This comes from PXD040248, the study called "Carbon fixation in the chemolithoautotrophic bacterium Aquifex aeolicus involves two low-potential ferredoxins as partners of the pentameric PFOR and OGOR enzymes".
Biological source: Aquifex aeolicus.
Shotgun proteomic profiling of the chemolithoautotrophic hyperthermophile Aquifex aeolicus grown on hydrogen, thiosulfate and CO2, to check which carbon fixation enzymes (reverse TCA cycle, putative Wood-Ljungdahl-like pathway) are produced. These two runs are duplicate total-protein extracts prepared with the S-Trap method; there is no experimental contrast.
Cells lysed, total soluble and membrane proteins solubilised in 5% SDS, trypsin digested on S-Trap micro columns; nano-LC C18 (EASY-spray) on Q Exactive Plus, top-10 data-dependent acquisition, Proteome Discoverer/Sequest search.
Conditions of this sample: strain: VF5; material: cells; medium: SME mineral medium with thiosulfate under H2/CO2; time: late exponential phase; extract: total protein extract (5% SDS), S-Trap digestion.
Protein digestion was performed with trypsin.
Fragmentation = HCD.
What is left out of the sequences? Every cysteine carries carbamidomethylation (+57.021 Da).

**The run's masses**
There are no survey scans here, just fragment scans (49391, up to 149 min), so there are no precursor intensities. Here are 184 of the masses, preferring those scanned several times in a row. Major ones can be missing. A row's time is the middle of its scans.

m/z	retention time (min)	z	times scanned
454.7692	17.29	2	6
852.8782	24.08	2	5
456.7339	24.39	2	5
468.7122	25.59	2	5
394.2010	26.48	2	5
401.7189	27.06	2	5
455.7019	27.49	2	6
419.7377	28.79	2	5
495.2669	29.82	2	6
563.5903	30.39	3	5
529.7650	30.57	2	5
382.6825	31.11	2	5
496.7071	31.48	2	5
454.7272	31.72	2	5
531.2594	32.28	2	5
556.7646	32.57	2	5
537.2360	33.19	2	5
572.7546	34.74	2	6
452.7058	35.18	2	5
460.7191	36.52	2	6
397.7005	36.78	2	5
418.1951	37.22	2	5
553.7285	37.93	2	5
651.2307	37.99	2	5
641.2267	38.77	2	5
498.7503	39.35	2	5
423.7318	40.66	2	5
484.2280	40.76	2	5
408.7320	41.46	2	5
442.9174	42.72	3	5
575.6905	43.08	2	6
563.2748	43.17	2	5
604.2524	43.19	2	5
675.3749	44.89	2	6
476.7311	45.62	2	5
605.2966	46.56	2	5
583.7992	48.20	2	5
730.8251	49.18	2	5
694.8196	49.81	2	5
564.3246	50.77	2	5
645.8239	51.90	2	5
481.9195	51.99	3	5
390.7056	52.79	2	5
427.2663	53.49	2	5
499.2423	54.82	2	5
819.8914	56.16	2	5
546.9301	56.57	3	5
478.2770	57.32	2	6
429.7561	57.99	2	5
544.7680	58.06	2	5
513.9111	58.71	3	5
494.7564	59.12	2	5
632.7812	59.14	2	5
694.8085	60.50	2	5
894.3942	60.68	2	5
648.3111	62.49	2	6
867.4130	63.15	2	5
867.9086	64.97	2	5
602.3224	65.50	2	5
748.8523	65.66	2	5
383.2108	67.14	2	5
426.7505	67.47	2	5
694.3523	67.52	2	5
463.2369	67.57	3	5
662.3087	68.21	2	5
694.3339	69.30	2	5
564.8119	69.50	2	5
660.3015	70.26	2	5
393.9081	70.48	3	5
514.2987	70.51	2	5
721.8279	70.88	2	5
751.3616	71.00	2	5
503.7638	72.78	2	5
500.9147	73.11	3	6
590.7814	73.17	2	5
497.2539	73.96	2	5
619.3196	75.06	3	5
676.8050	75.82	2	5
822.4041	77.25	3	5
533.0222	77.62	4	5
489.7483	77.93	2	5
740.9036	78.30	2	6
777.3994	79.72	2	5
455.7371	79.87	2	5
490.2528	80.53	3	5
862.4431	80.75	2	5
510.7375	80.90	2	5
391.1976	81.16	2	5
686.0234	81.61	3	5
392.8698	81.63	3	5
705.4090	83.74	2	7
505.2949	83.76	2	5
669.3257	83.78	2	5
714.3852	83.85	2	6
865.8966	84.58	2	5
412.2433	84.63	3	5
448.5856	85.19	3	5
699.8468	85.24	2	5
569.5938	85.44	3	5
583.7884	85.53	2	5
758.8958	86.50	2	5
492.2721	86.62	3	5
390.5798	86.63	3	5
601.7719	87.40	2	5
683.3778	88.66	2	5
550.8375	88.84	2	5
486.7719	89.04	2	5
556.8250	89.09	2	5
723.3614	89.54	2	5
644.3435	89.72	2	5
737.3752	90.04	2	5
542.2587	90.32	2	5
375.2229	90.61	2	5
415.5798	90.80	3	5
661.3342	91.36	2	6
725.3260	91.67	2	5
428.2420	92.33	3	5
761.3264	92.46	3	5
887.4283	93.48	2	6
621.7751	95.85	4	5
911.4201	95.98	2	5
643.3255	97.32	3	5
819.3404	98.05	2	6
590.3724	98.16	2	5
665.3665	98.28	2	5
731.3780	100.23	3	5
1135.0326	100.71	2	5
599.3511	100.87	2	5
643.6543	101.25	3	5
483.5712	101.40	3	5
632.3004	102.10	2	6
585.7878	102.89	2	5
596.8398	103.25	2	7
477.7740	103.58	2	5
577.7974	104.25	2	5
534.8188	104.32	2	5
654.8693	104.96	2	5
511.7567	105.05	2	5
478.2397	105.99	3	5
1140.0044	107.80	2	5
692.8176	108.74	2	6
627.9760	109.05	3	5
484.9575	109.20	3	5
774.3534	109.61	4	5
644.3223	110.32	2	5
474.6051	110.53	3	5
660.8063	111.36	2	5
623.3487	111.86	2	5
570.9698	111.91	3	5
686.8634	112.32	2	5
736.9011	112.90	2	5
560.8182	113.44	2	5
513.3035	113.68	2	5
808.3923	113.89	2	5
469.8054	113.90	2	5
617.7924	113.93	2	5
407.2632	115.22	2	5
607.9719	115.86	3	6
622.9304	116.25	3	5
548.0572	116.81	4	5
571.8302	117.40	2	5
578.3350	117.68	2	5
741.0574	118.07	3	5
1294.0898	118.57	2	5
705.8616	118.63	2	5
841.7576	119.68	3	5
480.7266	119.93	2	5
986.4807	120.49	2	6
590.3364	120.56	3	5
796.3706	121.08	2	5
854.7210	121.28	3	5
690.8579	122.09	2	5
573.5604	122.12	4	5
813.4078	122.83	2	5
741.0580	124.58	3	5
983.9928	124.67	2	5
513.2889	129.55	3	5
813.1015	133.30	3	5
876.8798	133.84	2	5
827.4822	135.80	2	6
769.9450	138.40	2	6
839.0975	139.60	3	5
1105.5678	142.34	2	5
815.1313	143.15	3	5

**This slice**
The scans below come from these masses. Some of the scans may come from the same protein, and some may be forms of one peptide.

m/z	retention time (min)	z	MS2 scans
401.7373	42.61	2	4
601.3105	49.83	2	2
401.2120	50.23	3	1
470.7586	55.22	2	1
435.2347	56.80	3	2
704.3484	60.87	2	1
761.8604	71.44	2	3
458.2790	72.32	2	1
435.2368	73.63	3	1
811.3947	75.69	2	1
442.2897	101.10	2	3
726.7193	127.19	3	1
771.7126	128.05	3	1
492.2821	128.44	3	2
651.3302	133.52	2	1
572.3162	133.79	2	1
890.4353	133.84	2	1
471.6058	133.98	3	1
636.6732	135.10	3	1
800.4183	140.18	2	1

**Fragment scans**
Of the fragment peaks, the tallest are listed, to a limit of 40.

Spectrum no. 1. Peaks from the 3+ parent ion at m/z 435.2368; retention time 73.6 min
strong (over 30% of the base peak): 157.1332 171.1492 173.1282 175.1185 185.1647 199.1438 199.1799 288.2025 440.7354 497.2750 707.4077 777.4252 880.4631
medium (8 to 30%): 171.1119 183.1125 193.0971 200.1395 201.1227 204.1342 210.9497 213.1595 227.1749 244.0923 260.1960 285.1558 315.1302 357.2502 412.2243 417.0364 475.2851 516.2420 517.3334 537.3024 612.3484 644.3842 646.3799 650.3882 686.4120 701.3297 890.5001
Ion assignments:
m/z 517.3334: y4
m/z 646.3799: y5 +E
m/z 777.4252: y6 +M
m/z 890.5001: y7 +I
m/z 171.1119: b2 +VA
m/z 285.1558: b3 +N
Peptide call: VANEIMEEIKK
Probability: 90%
From: 2-acylglycerophosphoethanolamine acyltransferase (aas, O67841)

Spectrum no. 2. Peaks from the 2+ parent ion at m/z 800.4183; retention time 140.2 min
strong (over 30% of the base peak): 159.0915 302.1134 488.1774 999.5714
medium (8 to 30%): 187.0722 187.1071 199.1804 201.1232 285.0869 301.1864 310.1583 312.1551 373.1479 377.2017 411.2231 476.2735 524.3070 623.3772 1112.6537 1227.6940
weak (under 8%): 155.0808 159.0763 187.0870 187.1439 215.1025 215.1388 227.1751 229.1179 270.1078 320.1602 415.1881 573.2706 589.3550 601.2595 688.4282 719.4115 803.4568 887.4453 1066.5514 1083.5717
Ion assignments:
m/z 377.2017: y3 +TEK
m/z 476.2735: y4 +V
m/z 589.3550: y5 +L
m/z 688.4282: y6 +V
m/z 803.4568: y7 +D
m/z 999.5714: y9 +PV
m/z 1112.6537: y10 +I
m/z 1227.6940: y11 +D
m/z 187.0722: b2 +DA
m/z 373.1479: b3 +W
m/z 488.1774: b4 +D
m/z 601.2595: b5 +I
m/z 159.0763: a2
m/z 573.2706: a5
m/z 187.1071: internal-VD-CO
m/z 201.1232: internal-VT
m/z 215.1025: internal-VD
m/z 229.1179: internal-DI
m/z 302.1134: internal-WD
m/z 312.1551: internal-PVD
m/z 411.2231: internal-PVDV
m/z 524.3070: internal-PVDVL
m/z 623.3772: internal-PVDVLV
m/z 159.0915: imm. W
Peptide call: DAWDIPVDVLVTEK
Probability: 99%
From: 5-formyltetrahydrofolate cyclo-ligase (aq_1731, O67621)

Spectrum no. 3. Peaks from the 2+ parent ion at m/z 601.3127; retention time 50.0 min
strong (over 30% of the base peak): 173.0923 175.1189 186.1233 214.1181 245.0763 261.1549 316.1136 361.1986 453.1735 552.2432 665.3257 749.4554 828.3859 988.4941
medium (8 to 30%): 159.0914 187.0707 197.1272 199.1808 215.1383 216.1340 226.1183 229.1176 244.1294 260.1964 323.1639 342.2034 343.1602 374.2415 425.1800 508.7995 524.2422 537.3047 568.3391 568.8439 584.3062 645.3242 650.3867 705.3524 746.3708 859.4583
Ion assignments:
m/z 261.1549: y2 +NK
m/z 374.2415: y3 +I
m/z 537.3047: y4 +Y
m/z 650.3867: y5 +I
m/z 749.4554: y6 +V
m/z 187.0707: b2 +GE
m/z 316.1136: b3 +E
m/z 453.1735: b4 +H
m/z 552.2432: b5 +V
m/z 665.3257: b6 +I
m/z 828.3859: b7 +Y
m/z 244.1294: y2-NH3
m/z 425.1800: a4
m/z 524.2422: a5
Peptide call: GEEHVIYINK
Probability: 99%
From: HupH hydrogenase expression protein C-terminal domain-containing protein (aq_669, O66900)

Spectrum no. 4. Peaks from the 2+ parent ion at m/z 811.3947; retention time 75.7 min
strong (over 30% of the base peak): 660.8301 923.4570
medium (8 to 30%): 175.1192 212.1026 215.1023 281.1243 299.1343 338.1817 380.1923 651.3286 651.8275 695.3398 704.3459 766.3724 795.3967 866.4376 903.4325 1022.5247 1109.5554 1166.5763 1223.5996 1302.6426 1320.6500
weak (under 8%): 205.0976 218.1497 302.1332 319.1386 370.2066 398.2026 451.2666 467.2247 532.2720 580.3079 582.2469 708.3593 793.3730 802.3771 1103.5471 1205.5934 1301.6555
Ion assignments:
m/z 175.1192: y1 +R
m/z 338.1817: y2 +Y
m/z 451.2666: y3 +I
m/z 580.3079: y4 +E
m/z 708.3593: y5 +Q
m/z 795.3967: y6 +S
m/z 866.4376: y7 +A
m/z 923.4570: y8 +G
m/z 1022.5247: y9 +V
m/z 1109.5554: y10 +S
m/z 1166.5763: y11 +G
m/z 1223.5996: y12 +G
m/z 1320.6500: y13 +P
m/z 660.8301: y13++
m/z 704.3459: y14++ +S
m/z 215.1023: b2 +VD
m/z 302.1332: b3 +S
m/z 1205.5934: y12-H2O
m/z 1302.6426: y13-H2O
m/z 651.8275: y13-H2O++
m/z 695.3398: y14-H2O++
m/z 582.2469: b7-H2O
m/z 212.1026: internal-PGG
m/z 299.1343: internal-SPGG
m/z 398.2026: internal-PGGSV
Peptide call: VDSPGGSVGASQEIYR
Probability: 99%
From: Proteinase IV (sppA, O67855)
Likely co-fragmented peptide: FGNPTSLHSFGQEAK, charge 2, m/z 810.39; its peaks: b2 205.0976, y2 218.1497, b3 319.1386, y5 532.2720, y7 766.3724, y8 903.4325, y10 1103.5471

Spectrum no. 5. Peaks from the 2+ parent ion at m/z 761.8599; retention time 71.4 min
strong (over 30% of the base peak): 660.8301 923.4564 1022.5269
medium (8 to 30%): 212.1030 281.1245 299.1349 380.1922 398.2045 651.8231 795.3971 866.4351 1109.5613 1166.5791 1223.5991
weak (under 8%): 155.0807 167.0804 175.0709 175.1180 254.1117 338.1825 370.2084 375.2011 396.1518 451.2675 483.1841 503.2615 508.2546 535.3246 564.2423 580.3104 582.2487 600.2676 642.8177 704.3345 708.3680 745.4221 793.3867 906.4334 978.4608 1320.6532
Relative to scan 4, this peptide measures about 99.07 Da lighter. Shared peaks include that scan's y7, y8, y9, y10, y11, y12, y13 and y13++.
Ion assignments:
m/z 175.1180: y1 +R
m/z 338.1825: y2 +Y
m/z 451.2675: y3 +I
m/z 580.3104: y4 +E
m/z 708.3680: y5 +Q
m/z 795.3971: y6 +S
m/z 866.4351: y7 +A
m/z 923.4564: y8 +G
m/z 1022.5269: y9 +V
m/z 1109.5613: y10 +S
m/z 1166.5791: y11 +G
m/z 1223.5991: y12 +G
m/z 1320.6532: y13 +P
m/z 660.8301: y13++
m/z 600.2676: b7
m/z 906.4334: y8-NH3
m/z 651.8231: y13-H2O++
m/z 396.1518: b5-H2O
m/z 483.1841: b6-H2O
m/z 582.2487: b7-H2O
m/z 175.0709: a2
m/z 155.0807: internal-PG
m/z 212.1030: internal-PGG
m/z 299.1349: internal-SPGG
m/z 398.2045: internal-PGGSV
Peptide call: DSPGGSVGASQEIYR
Probability: 99%
From: Proteinase IV (sppA, O67855)

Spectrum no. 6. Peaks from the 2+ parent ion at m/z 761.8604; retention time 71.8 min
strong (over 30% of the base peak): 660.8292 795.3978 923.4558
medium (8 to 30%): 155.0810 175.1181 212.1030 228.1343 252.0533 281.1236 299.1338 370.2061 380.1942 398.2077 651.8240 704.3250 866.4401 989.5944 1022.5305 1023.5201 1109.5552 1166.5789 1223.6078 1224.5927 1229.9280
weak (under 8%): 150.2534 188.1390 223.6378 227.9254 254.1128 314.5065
The same precursor as scan 5 and at about the same time. Shared peaks include that scan's y6, y7, y8, y9, y10, y11, y12 and y13++.
Ion assignments:
m/z 175.1181: y1 +R
m/z 795.3978: y6
m/z 866.4401: y7 +A
m/z 923.4558: y8 +G
m/z 1022.5305: y9 +V
m/z 1109.5552: y10 +S
m/z 1166.5789: y11 +G
m/z 1223.6078: y12 +G
m/z 660.8292: y13++ +P
m/z 651.8240: y13-H2O++
m/z 155.0810: internal-PG
m/z 212.1030: internal-PGG
m/z 228.1343: internal-VGA
m/z 299.1338: internal-SPGG
Peptide call: DSPGGSVGASQEIYR
Probability: 99%
From: Proteinase IV (sppA, O67855)

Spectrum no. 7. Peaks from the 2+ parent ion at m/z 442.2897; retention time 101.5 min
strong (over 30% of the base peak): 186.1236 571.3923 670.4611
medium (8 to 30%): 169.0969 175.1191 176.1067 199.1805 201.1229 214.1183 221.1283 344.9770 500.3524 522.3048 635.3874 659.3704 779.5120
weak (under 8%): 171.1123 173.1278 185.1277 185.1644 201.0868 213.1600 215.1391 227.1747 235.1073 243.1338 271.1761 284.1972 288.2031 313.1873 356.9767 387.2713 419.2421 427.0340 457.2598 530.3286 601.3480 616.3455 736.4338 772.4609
Ion assignments:
m/z 175.1191: y1 +R
m/z 288.2031: y2 +L
m/z 387.2713: y3 +V
m/z 500.3524: y4 +L
m/z 571.3923: y5 +A
m/z 670.4611: y6 +V
m/z 214.1183: b2 +NV
m/z 313.1873: b3 +V
m/z 271.1761: y2-NH3
m/z 186.1236: a2
m/z 171.1123: internal-VA
m/z 185.1277: internal-AL
m/z 185.1644: internal-LV-CO
m/z 213.1600: internal-LV
m/z 284.1972: internal-VAL
Peptide call: NVVALVLR
Probability: 99%
From: Proteinase IV (sppA, O67855)

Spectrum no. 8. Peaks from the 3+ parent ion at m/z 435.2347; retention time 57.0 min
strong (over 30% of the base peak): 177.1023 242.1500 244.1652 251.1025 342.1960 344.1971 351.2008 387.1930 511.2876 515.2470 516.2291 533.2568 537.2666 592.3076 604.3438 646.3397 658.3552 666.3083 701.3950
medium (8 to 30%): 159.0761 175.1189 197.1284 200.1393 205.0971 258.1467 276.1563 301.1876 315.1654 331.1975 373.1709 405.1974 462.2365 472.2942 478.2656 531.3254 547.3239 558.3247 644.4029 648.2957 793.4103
Ion assignments:
m/z 276.1563: y2 +EK
m/z 405.1974: y3 +E
m/z 533.2568: y4 +Q
m/z 646.3397: y5 +I
m/z 793.4103: y6 +F
m/z 315.1654: b3 +DAK
m/z 511.2876: b5 +PV
m/z 658.3552: b6 +F
m/z 258.1467: y2-H2O
m/z 515.2470: y4-H2O
m/z 516.2291: y4-NH3
m/z 159.0761: a2
m/z 344.1971: internal-PVF
m/z 472.2942: internal-KPVF
Peptide call: DAKPVFIQEEK
Probability: 99%
From: Proteinase IV (sppA, O67855)

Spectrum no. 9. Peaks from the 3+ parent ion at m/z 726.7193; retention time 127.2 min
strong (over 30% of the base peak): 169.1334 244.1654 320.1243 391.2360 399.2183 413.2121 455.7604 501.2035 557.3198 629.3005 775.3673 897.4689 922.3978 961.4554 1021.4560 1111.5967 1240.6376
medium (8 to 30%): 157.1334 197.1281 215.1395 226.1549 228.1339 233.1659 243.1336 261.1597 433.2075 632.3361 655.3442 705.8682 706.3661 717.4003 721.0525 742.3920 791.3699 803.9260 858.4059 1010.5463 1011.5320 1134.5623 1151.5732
Ion assignments:
m/z 244.1654: y2 +PK
m/z 391.2360: y3 +F
m/z 655.3442: y5 +TY
m/z 897.4689: y7 +EI
m/z 1010.5463: y8 +I
m/z 1111.5967: y9 +T
m/z 1240.6376: y10 +E
m/z 501.2035: b4
m/z 629.3005: b5 +K
m/z 413.2121: b7++ +PV
m/z 705.8682: b12++
m/z 226.1549: y2-H2O
m/z 1151.5732: b10-NH3
m/z 632.3361: b11-H2O++
m/z 803.9260: b14-H2O++
m/z 721.0525: parent-NH3+++
m/z 169.1334: internal-PV-CO
m/z 197.1281: internal-PV
m/z 215.1395: internal-TI
m/z 243.1336: internal-LE
m/z 706.3661: b12++ iso1
Peptide call: NRDDKPVLETIEITYFPK
Probability: 99%
From: HupH hydrogenase expression protein C-terminal domain-containing protein (aq_669, O66900)

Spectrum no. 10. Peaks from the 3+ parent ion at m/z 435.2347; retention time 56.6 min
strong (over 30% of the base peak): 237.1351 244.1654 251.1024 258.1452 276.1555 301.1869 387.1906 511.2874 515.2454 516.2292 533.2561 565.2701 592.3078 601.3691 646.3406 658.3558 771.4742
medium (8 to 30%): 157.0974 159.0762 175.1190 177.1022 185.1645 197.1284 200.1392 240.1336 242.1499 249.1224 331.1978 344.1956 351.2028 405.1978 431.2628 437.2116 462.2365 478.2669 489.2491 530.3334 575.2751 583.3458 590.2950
Same precursor as scan 8 and at about the same time. Recurring here: scan 8's b5, b6, y2, y3, y4 and y5.
Ion assignments:
m/z 276.1555: y2 +EK
m/z 405.1978: y3 +E
m/z 533.2561: y4 +Q
m/z 646.3406: y5 +I
m/z 511.2874: b5
m/z 658.3558: b6 +F
m/z 258.1452: y2-H2O
m/z 387.1906: y3-H2O
m/z 515.2454: y4-H2O
m/z 516.2292: y4-NH3
m/z 159.0762: a2
m/z 344.1956: internal-PVF
Peptide call: DAKPVFIQEEK
Probability: 99%
From: Proteinase IV (sppA, O67855)
Likely co-fragmented peptide: VGIAVGVQK, charge 2, m/z 435.77; its peaks: b2 157.0974, y4 431.2628, y5 530.3334, y6 601.3691, y8 771.4742

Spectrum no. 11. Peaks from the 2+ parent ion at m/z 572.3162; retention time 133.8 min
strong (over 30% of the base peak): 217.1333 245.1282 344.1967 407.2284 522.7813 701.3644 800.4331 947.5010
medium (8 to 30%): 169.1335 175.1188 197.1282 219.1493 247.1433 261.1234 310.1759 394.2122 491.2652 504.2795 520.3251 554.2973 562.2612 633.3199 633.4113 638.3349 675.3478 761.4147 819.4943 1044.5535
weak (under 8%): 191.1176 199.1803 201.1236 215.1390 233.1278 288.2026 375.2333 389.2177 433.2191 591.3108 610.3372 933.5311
Ion assignments:
m/z 310.1759: y2 +YK
m/z 407.2284: y3 +P
m/z 554.2973: y4 +F
m/z 701.3644: y5 +F
m/z 800.4331: y6 +V
m/z 947.5010: y7 +F
m/z 1044.5535: y8 +P
m/z 522.7813: y8++
m/z 197.1282: b2 +VP
m/z 344.1967: b3 +F
m/z 389.2177: y3-H2O
m/z 169.1335: a2
m/z 217.1333: internal-PF-CO
m/z 219.1493: internal-FV-CO
m/z 233.1278: internal-PY-CO
m/z 245.1282: internal-PF
m/z 247.1433: internal-FV
m/z 261.1234: internal-PY
m/z 394.2122: internal-FVF
m/z 491.2652: internal-PFVF
m/z 638.3349: internal-PFVFF
Peptide call: VPFVFFPYK
Probability: 99%
From: Aspartate carbamoyltransferase catalytic subunit (pyrB, O66726)

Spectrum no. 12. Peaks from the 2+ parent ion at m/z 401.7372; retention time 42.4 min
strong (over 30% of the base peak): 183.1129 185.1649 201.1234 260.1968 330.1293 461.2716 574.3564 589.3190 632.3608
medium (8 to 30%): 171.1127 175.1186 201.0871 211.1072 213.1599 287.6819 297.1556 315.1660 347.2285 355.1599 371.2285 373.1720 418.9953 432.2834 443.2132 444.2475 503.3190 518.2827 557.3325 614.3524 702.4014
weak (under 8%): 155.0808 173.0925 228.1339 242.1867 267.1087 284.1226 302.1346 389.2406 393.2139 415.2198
Ion assignments:
m/z 260.1968: y2 +IK
m/z 432.2834: y4 +TA
m/z 503.3190: y5 +A
m/z 632.3608: y6 +E
m/z 171.1127: b2 +GI
m/z 242.1867: y2-H2O
m/z 614.3524: y6-H2O
Peptide call: GIEATAIK
Probability: 98%
From: Proteinase IV (sppA, O67855)

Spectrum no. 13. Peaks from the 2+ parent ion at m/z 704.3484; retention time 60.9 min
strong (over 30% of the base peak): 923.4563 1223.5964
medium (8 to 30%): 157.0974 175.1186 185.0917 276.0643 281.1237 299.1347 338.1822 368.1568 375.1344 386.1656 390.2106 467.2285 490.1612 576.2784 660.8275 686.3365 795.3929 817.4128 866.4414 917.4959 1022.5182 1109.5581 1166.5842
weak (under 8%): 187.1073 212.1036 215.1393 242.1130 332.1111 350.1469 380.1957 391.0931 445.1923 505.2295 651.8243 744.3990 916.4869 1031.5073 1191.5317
Against scan 5, this peptide measures about 115.02 Da lighter. Recurring here: that scan's y6, y7, y8, y9, y10, y11, y12 and y13++.
Ion assignments:
m/z 175.1186: y1 +R
m/z 338.1822: y2 +Y
m/z 795.3929: y6
m/z 866.4414: y7 +A
m/z 923.4563: y8 +G
m/z 1022.5182: y9 +V
m/z 1109.5581: y10 +S
m/z 1166.5842: y11 +G
m/z 1223.5964: y12 +G
m/z 660.8275: y13++ +P
m/z 185.0917: b2 +SP
m/z 242.1130: b3 +G
m/z 299.1347: b4 +G
m/z 386.1656: b5 +S
m/z 651.8243: y13-H2O++
m/z 281.1237: b4-H2O
m/z 368.1568: b5-H2O
m/z 467.2285: b6-H2O
m/z 157.0974: a2
m/z 187.1073: internal-SV
m/z 212.1036: internal-PGG
Peptide call: SPGGSVGASQEIYR
Probability: 99%
From: Proteinase IV (sppA, O67855)

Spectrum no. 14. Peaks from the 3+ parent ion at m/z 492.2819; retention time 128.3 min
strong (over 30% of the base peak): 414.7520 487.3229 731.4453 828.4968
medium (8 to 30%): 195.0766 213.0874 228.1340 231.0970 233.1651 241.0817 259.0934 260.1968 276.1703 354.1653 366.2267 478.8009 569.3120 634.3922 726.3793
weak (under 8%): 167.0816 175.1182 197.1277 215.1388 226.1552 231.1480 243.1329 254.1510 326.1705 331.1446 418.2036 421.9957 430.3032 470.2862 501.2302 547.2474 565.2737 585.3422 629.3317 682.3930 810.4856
Ion assignments:
m/z 260.1968: y2 +LK
m/z 430.3032: y4 +GI
m/z 487.3229: y5 +G
m/z 634.3922: y6 +F
m/z 731.4453: y7 +P
m/z 366.2267: y7++
m/z 828.4968: y8 +P
m/z 414.7520: y8++
m/z 478.8009: y9++ +K
m/z 259.0934: b2 +EE
m/z 470.2862: y9-NH3++
m/z 241.0817: b2-H2O
m/z 354.1653: b3-H2O
m/z 501.2302: b4-H2O
m/z 629.3317: b5-H2O
m/z 726.3793: b6-H2O
m/z 231.0970: a2
m/z 215.1388: internal-EL-CO
m/z 226.1552: internal-KP
m/z 228.1340: internal-GGI
m/z 243.1329: internal-EL
m/z 276.1703: internal-FK
m/z 569.3120: internal-PPFGGI
m/z 585.3422: internal-PFGGIL
Peptide call: EELFKPPFGGILK
Probability: 99%
From: 2-acylglycerophosphoethanolamine acyltransferase (aas, O67841)

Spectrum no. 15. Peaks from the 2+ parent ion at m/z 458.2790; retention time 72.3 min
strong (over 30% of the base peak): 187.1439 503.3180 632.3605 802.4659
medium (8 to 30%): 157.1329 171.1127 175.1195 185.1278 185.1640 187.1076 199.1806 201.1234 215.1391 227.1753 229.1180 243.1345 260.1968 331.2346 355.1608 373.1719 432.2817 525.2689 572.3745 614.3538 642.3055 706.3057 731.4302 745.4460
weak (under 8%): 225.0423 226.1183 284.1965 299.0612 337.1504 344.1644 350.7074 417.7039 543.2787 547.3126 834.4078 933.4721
Compared with scan 12, the neutral mass is about 113.08 Da heavier. The peaks in common include that scan's y2, y4, y5 and y6. Shifted by that mass: scan 12's b2 to 284.1965 (b3 here).
Ion assignments:
m/z 260.1968: y2 +IK
m/z 331.2346: y3 +A
m/z 432.2817: y4 +T
m/z 503.3180: y5 +A
m/z 632.3605: y6 +E
m/z 745.4460: y7 +I
m/z 802.4659: y8 +G
m/z 171.1127: b2 +LG
m/z 284.1965: b3 +I
m/z 614.3538: y6-H2O
m/z 157.1329: internal-AI-CO
m/z 185.1278: internal-AI
m/z 215.1391: internal-IE-CO
m/z 243.1345: internal-IE
m/z 373.1719: internal-EATA
Peptide call: LGIEATAIK
Probability: 99%
From: Proteinase IV (sppA, O67855)

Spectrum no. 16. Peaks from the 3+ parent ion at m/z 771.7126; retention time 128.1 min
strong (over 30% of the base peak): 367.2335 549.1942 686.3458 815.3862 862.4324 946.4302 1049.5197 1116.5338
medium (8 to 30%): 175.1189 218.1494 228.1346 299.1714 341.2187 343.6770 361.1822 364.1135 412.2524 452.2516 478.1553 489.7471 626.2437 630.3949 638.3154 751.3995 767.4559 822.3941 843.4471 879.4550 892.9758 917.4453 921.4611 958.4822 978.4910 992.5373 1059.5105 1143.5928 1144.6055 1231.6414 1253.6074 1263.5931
Ion assignments:
m/z 175.1189: y1 +R
m/z 361.1822: y3 +GE
m/z 686.3458: y6 +PVE
m/z 343.6770: y6++
m/z 815.3862: y7 +E
m/z 946.4302: y8 +M
m/z 1059.5105: y9 +I
m/z 1116.5338: y10 +G
m/z 1263.5931: y11 +F
m/z 822.3941: b8
m/z 921.4611: b9 +V
m/z 978.4910: b10 +G
m/z 489.7471: b10++
m/z 1049.5197: b11 +A
m/z 1253.6074: b13 +FG
m/z 228.1346: internal-VGA
Peptide call: VHSPACLGVGAFGIMEPVEGER isolated at M+1
Probability: 99%
From: 5-formyltetrahydrofolate cyclo-ligase (aq_1731, O67621)

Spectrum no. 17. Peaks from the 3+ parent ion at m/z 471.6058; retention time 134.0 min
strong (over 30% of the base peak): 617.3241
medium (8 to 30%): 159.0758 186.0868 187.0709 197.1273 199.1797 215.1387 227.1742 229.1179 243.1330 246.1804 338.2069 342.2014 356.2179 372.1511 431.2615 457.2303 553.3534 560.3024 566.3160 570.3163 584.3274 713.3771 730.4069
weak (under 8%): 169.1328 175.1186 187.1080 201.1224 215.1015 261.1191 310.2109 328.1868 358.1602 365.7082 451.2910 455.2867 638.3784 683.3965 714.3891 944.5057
Ion assignments:
m/z 246.1804: y2 +VK
m/z 431.2615: y4 +GQ
m/z 560.3024: y5 +E
m/z 617.3241: y6 +G
m/z 730.4069: y7 +L
m/z 365.7082: y7++
m/z 944.5057: y9 +DV
m/z 243.1330: b2 +EL
m/z 356.2179: b3 +L
m/z 584.3274: b5 +LD
m/z 683.3965: b6 +V
m/z 713.3771: y7-NH3
m/z 338.2069: b3-H2O
m/z 451.2910: b4-H2O
m/z 566.3160: b5-H2O
m/z 215.1387: a2
m/z 159.0758: internal-GE-CO
m/z 186.0868: internal-GQ
m/z 187.0709: internal-GE
m/z 187.1080: internal-DV-CO
m/z 199.1797: internal-LL-CO
m/z 201.1224: internal-LD-CO
m/z 215.1015: internal-DV
m/z 227.1742: internal-LL
m/z 229.1179: internal-LD
m/z 328.1868: internal-LDV
m/z 342.2014: internal-LLD
m/z 372.1511: internal-GEGQ
m/z 455.2867: internal-LLLD
Peptide call: ELLLDVLGEGQVK
Probability: 99%
From: HupH hydrogenase expression protein C-terminal domain-containing protein (aq_669, O66900)

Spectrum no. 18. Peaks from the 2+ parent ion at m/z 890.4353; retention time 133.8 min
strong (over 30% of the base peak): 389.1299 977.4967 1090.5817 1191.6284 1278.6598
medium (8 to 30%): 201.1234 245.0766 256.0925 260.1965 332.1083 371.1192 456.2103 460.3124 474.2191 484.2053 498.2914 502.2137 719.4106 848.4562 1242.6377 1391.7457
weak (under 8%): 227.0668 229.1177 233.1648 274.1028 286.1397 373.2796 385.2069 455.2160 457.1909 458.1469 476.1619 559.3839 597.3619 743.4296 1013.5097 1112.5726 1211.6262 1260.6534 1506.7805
Ion assignments:
m/z 260.1965: y2 +LK
m/z 373.2796: y3 +L
m/z 460.3124: y4 +S
m/z 559.3839: y5 +V
m/z 719.4106: y6 +C
m/z 848.4562: y7 +E
m/z 977.4967: y8 +E
m/z 1090.5817: y9 +L
m/z 1191.6284: y10 +T
m/z 1278.6598: y11 +S
m/z 1391.7457: y12 +I
m/z 1506.7805: y13 +D
m/z 274.1028: b3 +GSE
m/z 389.1299: b4 +D
m/z 502.2137: b5 +I
m/z 1260.6534: y11-H2O
m/z 256.0925: b3-H2O
m/z 371.1192: b4-H2O
m/z 484.2053: b5-H2O
m/z 474.2191: a5
m/z 201.1234: internal-IS
m/z 227.0668: internal-ED-H2O
m/z 229.1177: internal-DI
m/z 245.0766: internal-ED
m/z 332.1083: internal-SED
Peptide call: GSEDISTLEECVSLLK
Probability: 99%
From: 2-acylglycerophosphoethanolamine acyltransferase (aas, O67841)

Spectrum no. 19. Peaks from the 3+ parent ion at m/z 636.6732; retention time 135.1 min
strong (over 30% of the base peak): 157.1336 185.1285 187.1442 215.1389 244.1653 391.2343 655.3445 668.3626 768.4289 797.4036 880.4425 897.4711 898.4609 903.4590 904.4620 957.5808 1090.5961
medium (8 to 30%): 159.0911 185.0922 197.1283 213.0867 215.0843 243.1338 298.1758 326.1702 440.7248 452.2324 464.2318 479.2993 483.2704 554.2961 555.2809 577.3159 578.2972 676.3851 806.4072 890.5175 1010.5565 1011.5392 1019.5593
Compared with scan 9, this peptide measures about 270.14 Da lighter. Shared peaks include that scan's y2, y3, y5, y7 and y8.
Ion assignments:
m/z 244.1653: y2 +PK
m/z 391.2343: y3 +F
m/z 554.2961: y4 +Y
m/z 655.3445: y5 +T
m/z 768.4289: y6 +I
m/z 897.4711: y7 +E
m/z 1010.5565: y8 +I
m/z 555.2809: b5
m/z 668.3626: b6 +L
m/z 797.4036: b7 +E
m/z 1011.5392: b9 +TI
m/z 326.1702: b6-NH3++
m/z 880.4425: b8-H2O
m/z 440.7248: b8-H2O++
m/z 187.1442: internal-TI-CO
m/z 197.1283: internal-PV
m/z 215.1389: internal-TI
m/z 243.1338: internal-LE
Peptide call: DDKPVLETIEITYFPK
Probability: 99%
From: HupH hydrogenase expression protein C-terminal domain-containing protein (aq_669, O66900)

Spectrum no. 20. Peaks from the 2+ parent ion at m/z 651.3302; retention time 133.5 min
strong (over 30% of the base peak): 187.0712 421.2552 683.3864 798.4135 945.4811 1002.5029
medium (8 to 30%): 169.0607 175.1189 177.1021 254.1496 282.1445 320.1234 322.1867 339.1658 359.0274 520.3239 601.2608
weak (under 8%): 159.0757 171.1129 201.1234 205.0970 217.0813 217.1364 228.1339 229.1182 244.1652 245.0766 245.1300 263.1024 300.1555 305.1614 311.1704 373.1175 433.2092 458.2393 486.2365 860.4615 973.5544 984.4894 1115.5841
Ion assignments:
m/z 175.1189: y1 +R
m/z 322.1867: y2 +F
m/z 421.2552: y3 +V
m/z 520.3239: y4 +V
m/z 683.3864: y5 +Y
m/z 798.4135: y6 +D
m/z 945.4811: y7 +F
m/z 1002.5029: y8 +G
m/z 1115.5841: y9 +L
m/z 187.0712: b2 +EG
m/z 300.1555: b3 +L
m/z 305.1614: y2-NH3
m/z 984.4894: y8-H2O
m/z 169.0607: b2-H2O
m/z 282.1445: b3-H2O
m/z 339.1658: b4-H2O
m/z 486.2365: b5-H2O
m/z 601.2608: b6-H2O
m/z 159.0757: a2
m/z 171.1129: internal-GL
m/z 177.1021: internal-GF-CO
m/z 205.0970: internal-GF
m/z 228.1339: internal-GLG
m/z 263.1024: internal-FD
m/z 320.1234: internal-GFD
m/z 433.2092: internal-LGFD
Peptide call: EGLGFDYVVFR
Probability: 99%
From: Aspartate carbamoyltransferase catalytic subunit (pyrB, O66726)

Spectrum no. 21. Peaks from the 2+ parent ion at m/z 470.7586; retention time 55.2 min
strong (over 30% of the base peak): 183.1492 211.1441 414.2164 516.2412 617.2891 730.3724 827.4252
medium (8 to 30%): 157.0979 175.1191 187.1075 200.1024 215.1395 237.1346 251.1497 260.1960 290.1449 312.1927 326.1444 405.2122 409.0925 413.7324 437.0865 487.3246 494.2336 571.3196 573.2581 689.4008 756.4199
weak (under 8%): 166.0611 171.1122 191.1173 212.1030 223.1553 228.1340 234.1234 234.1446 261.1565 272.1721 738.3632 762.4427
Ion assignments:
m/z 175.1191: y1 +R
m/z 290.1449: y2 +D
m/z 516.2412: y4 +PE
m/z 617.2891: y5 +T
m/z 730.3724: y6 +I
m/z 827.4252: y7 +P
m/z 414.2164: y7++
m/z 211.1441: b2 +LP
m/z 405.2122: y7-H2O++
m/z 183.1492: a2
m/z 215.1395: internal-IT
m/z 312.1927: internal-PIT
Peptide call: LPITPEDR
Probability: 99%
From: HupH hydrogenase expression protein C-terminal domain-containing protein (aq_669, O66900)

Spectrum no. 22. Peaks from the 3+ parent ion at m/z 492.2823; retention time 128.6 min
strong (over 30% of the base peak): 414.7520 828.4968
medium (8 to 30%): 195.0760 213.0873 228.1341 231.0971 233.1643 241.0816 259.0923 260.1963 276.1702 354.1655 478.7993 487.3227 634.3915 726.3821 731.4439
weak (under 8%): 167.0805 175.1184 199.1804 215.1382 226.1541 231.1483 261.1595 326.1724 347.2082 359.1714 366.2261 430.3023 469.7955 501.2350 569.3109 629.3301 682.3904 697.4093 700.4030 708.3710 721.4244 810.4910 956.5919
Same precursor as scan 14 and at about the same time. The peaks in common include that scan's y4, y5, y6, y7, y7++, y8, y8++ and y9++.
Ion assignments:
m/z 260.1963: y2 +LK
m/z 430.3023: y4 +GI
m/z 487.3227: y5 +G
m/z 634.3915: y6 +F
m/z 731.4439: y7 +P
m/z 366.2261: y7++
m/z 828.4968: y8 +P
m/z 414.7520: y8++
m/z 956.5919: y9 +K
m/z 478.7993: y9++
m/z 259.0923: b2 +EE
m/z 241.0816: b2-H2O
m/z 354.1655: b3-H2O
m/z 501.2350: b4-H2O
m/z 629.3301: b5-H2O
m/z 726.3821: b6-H2O
m/z 231.0971: a2
m/z 226.1541: internal-KP
m/z 228.1341: internal-GGI
m/z 233.1643: internal-LF-CO
m/z 261.1595: internal-LF
m/z 276.1702: internal-FK
m/z 359.1714: internal-PFGG
m/z 569.3109: internal-PPFGGI
Peptide call: EELFKPPFGGILK
Probability: 99%
From: 2-acylglycerophosphoethanolamine acyltransferase (aas, O67841)

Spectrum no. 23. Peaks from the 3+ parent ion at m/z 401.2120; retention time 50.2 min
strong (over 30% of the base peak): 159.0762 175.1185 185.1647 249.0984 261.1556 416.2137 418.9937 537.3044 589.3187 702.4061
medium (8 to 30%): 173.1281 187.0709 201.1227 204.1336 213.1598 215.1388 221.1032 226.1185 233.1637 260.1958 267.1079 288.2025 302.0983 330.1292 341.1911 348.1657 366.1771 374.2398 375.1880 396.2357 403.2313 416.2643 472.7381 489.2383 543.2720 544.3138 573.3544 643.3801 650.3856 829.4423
The same neutral mass as scan 3, in a different charge state and at about the same time. Recurring here: that scan's b2, y2, y3, y4 and y5.
Ion assignments:
m/z 261.1556: y2 +NK
m/z 374.2398: y3 +I
m/z 537.3044: y4 +Y
m/z 650.3856: y5 +I
m/z 187.0709: b2 +GE
m/z 159.0762: a2
Peptide call: GEEHVIYINK
Probability: 99%
From: HupH hydrogenase expression protein C-terminal domain-containing protein (aq_669, O66900)

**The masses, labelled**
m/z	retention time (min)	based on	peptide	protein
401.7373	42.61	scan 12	GIEATAIK	sppA
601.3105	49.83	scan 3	GEEHVIYINK	HupH hydrogenase expression protein C-terminal domain-containing protein (O66900)
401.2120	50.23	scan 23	GEEHVIYINK	HupH hydrogenase expression protein C-terminal domain-containing protein (O66900)
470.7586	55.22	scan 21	LPITPEDR	HupH hydrogenase expression protein C-terminal domain-containing protein (O66900)
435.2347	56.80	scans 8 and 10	DAKPVFIQEEK	sppA
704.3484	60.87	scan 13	SPGGSVGASQEIYR	sppA
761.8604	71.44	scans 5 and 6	DSPGGSVGASQEIYR	sppA
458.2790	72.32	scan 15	LGIEATAIK	sppA
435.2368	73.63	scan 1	VANEIMEEIKK	aas
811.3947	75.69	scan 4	VDSPGGSVGASQEIYR	sppA
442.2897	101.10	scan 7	NVVALVLR	sppA
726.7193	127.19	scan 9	NRDDKPVLETIEITYFPK	HupH hydrogenase expression protein C-terminal domain-containing protein (O66900)
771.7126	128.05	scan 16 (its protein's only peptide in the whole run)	VHSPACLGVGAFGIMEPVEGER isolated at M+1	5-formyltetrahydrofolate cyclo-ligase (O67621) (rests on one peptide)
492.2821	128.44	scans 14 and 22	EELFKPPFGGILK	aas
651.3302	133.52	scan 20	EGLGFDYVVFR	pyrB
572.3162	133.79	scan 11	VPFVFFPYK	pyrB
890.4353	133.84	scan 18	GSEDISTLEECVSLLK	aas
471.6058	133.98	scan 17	ELLLDVLGEGQVK	HupH hydrogenase expression protein C-terminal domain-containing protein (O66900)
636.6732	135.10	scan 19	DDKPVLETIEITYFPK	HupH hydrogenase expression protein C-terminal domain-containing protein (O66900)
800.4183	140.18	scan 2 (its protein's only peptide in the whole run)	DAWDIPVDVLVTEK	5-formyltetrahydrofolate cyclo-ligase (O67621) (rests on one peptide)

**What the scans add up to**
- Scans 1, 14, 18 and 22: 3 peptides of 2-acylglycerophosphoethanolamine acyltransferase (aas, O67841). These scans cover residues 71-83, 93-108 and 193-203 of its 211 residues.
- Scans 2 and 16: 2 peptides of 5-formyltetrahydrofolate cyclo-ligase (aq_1731, O67621). These scans cover residues 85-106 and 163-176 of its 186 residues.
- Scans 3, 9, 17, 19, 21 and 23: 5 peptides of HupH hydrogenase expression protein C-terminal domain-containing protein (aq_669, O66900). These scans cover residues 23-53 and 80-97 of its 131 residues.
- Scans 4, 5, 6, 7, 8, 10, 12, 13 and 15: 7 peptides of Proteinase IV (sppA, O67855). These scans cover residues 61-84, 145-153 and 244-254 of its 283 residues.
- Scans 11 and 20: 2 peptides of Aspartate carbamoyltransferase catalytic subunit (pyrB, O66726). These scans cover residues 87-106 of its 291 residues.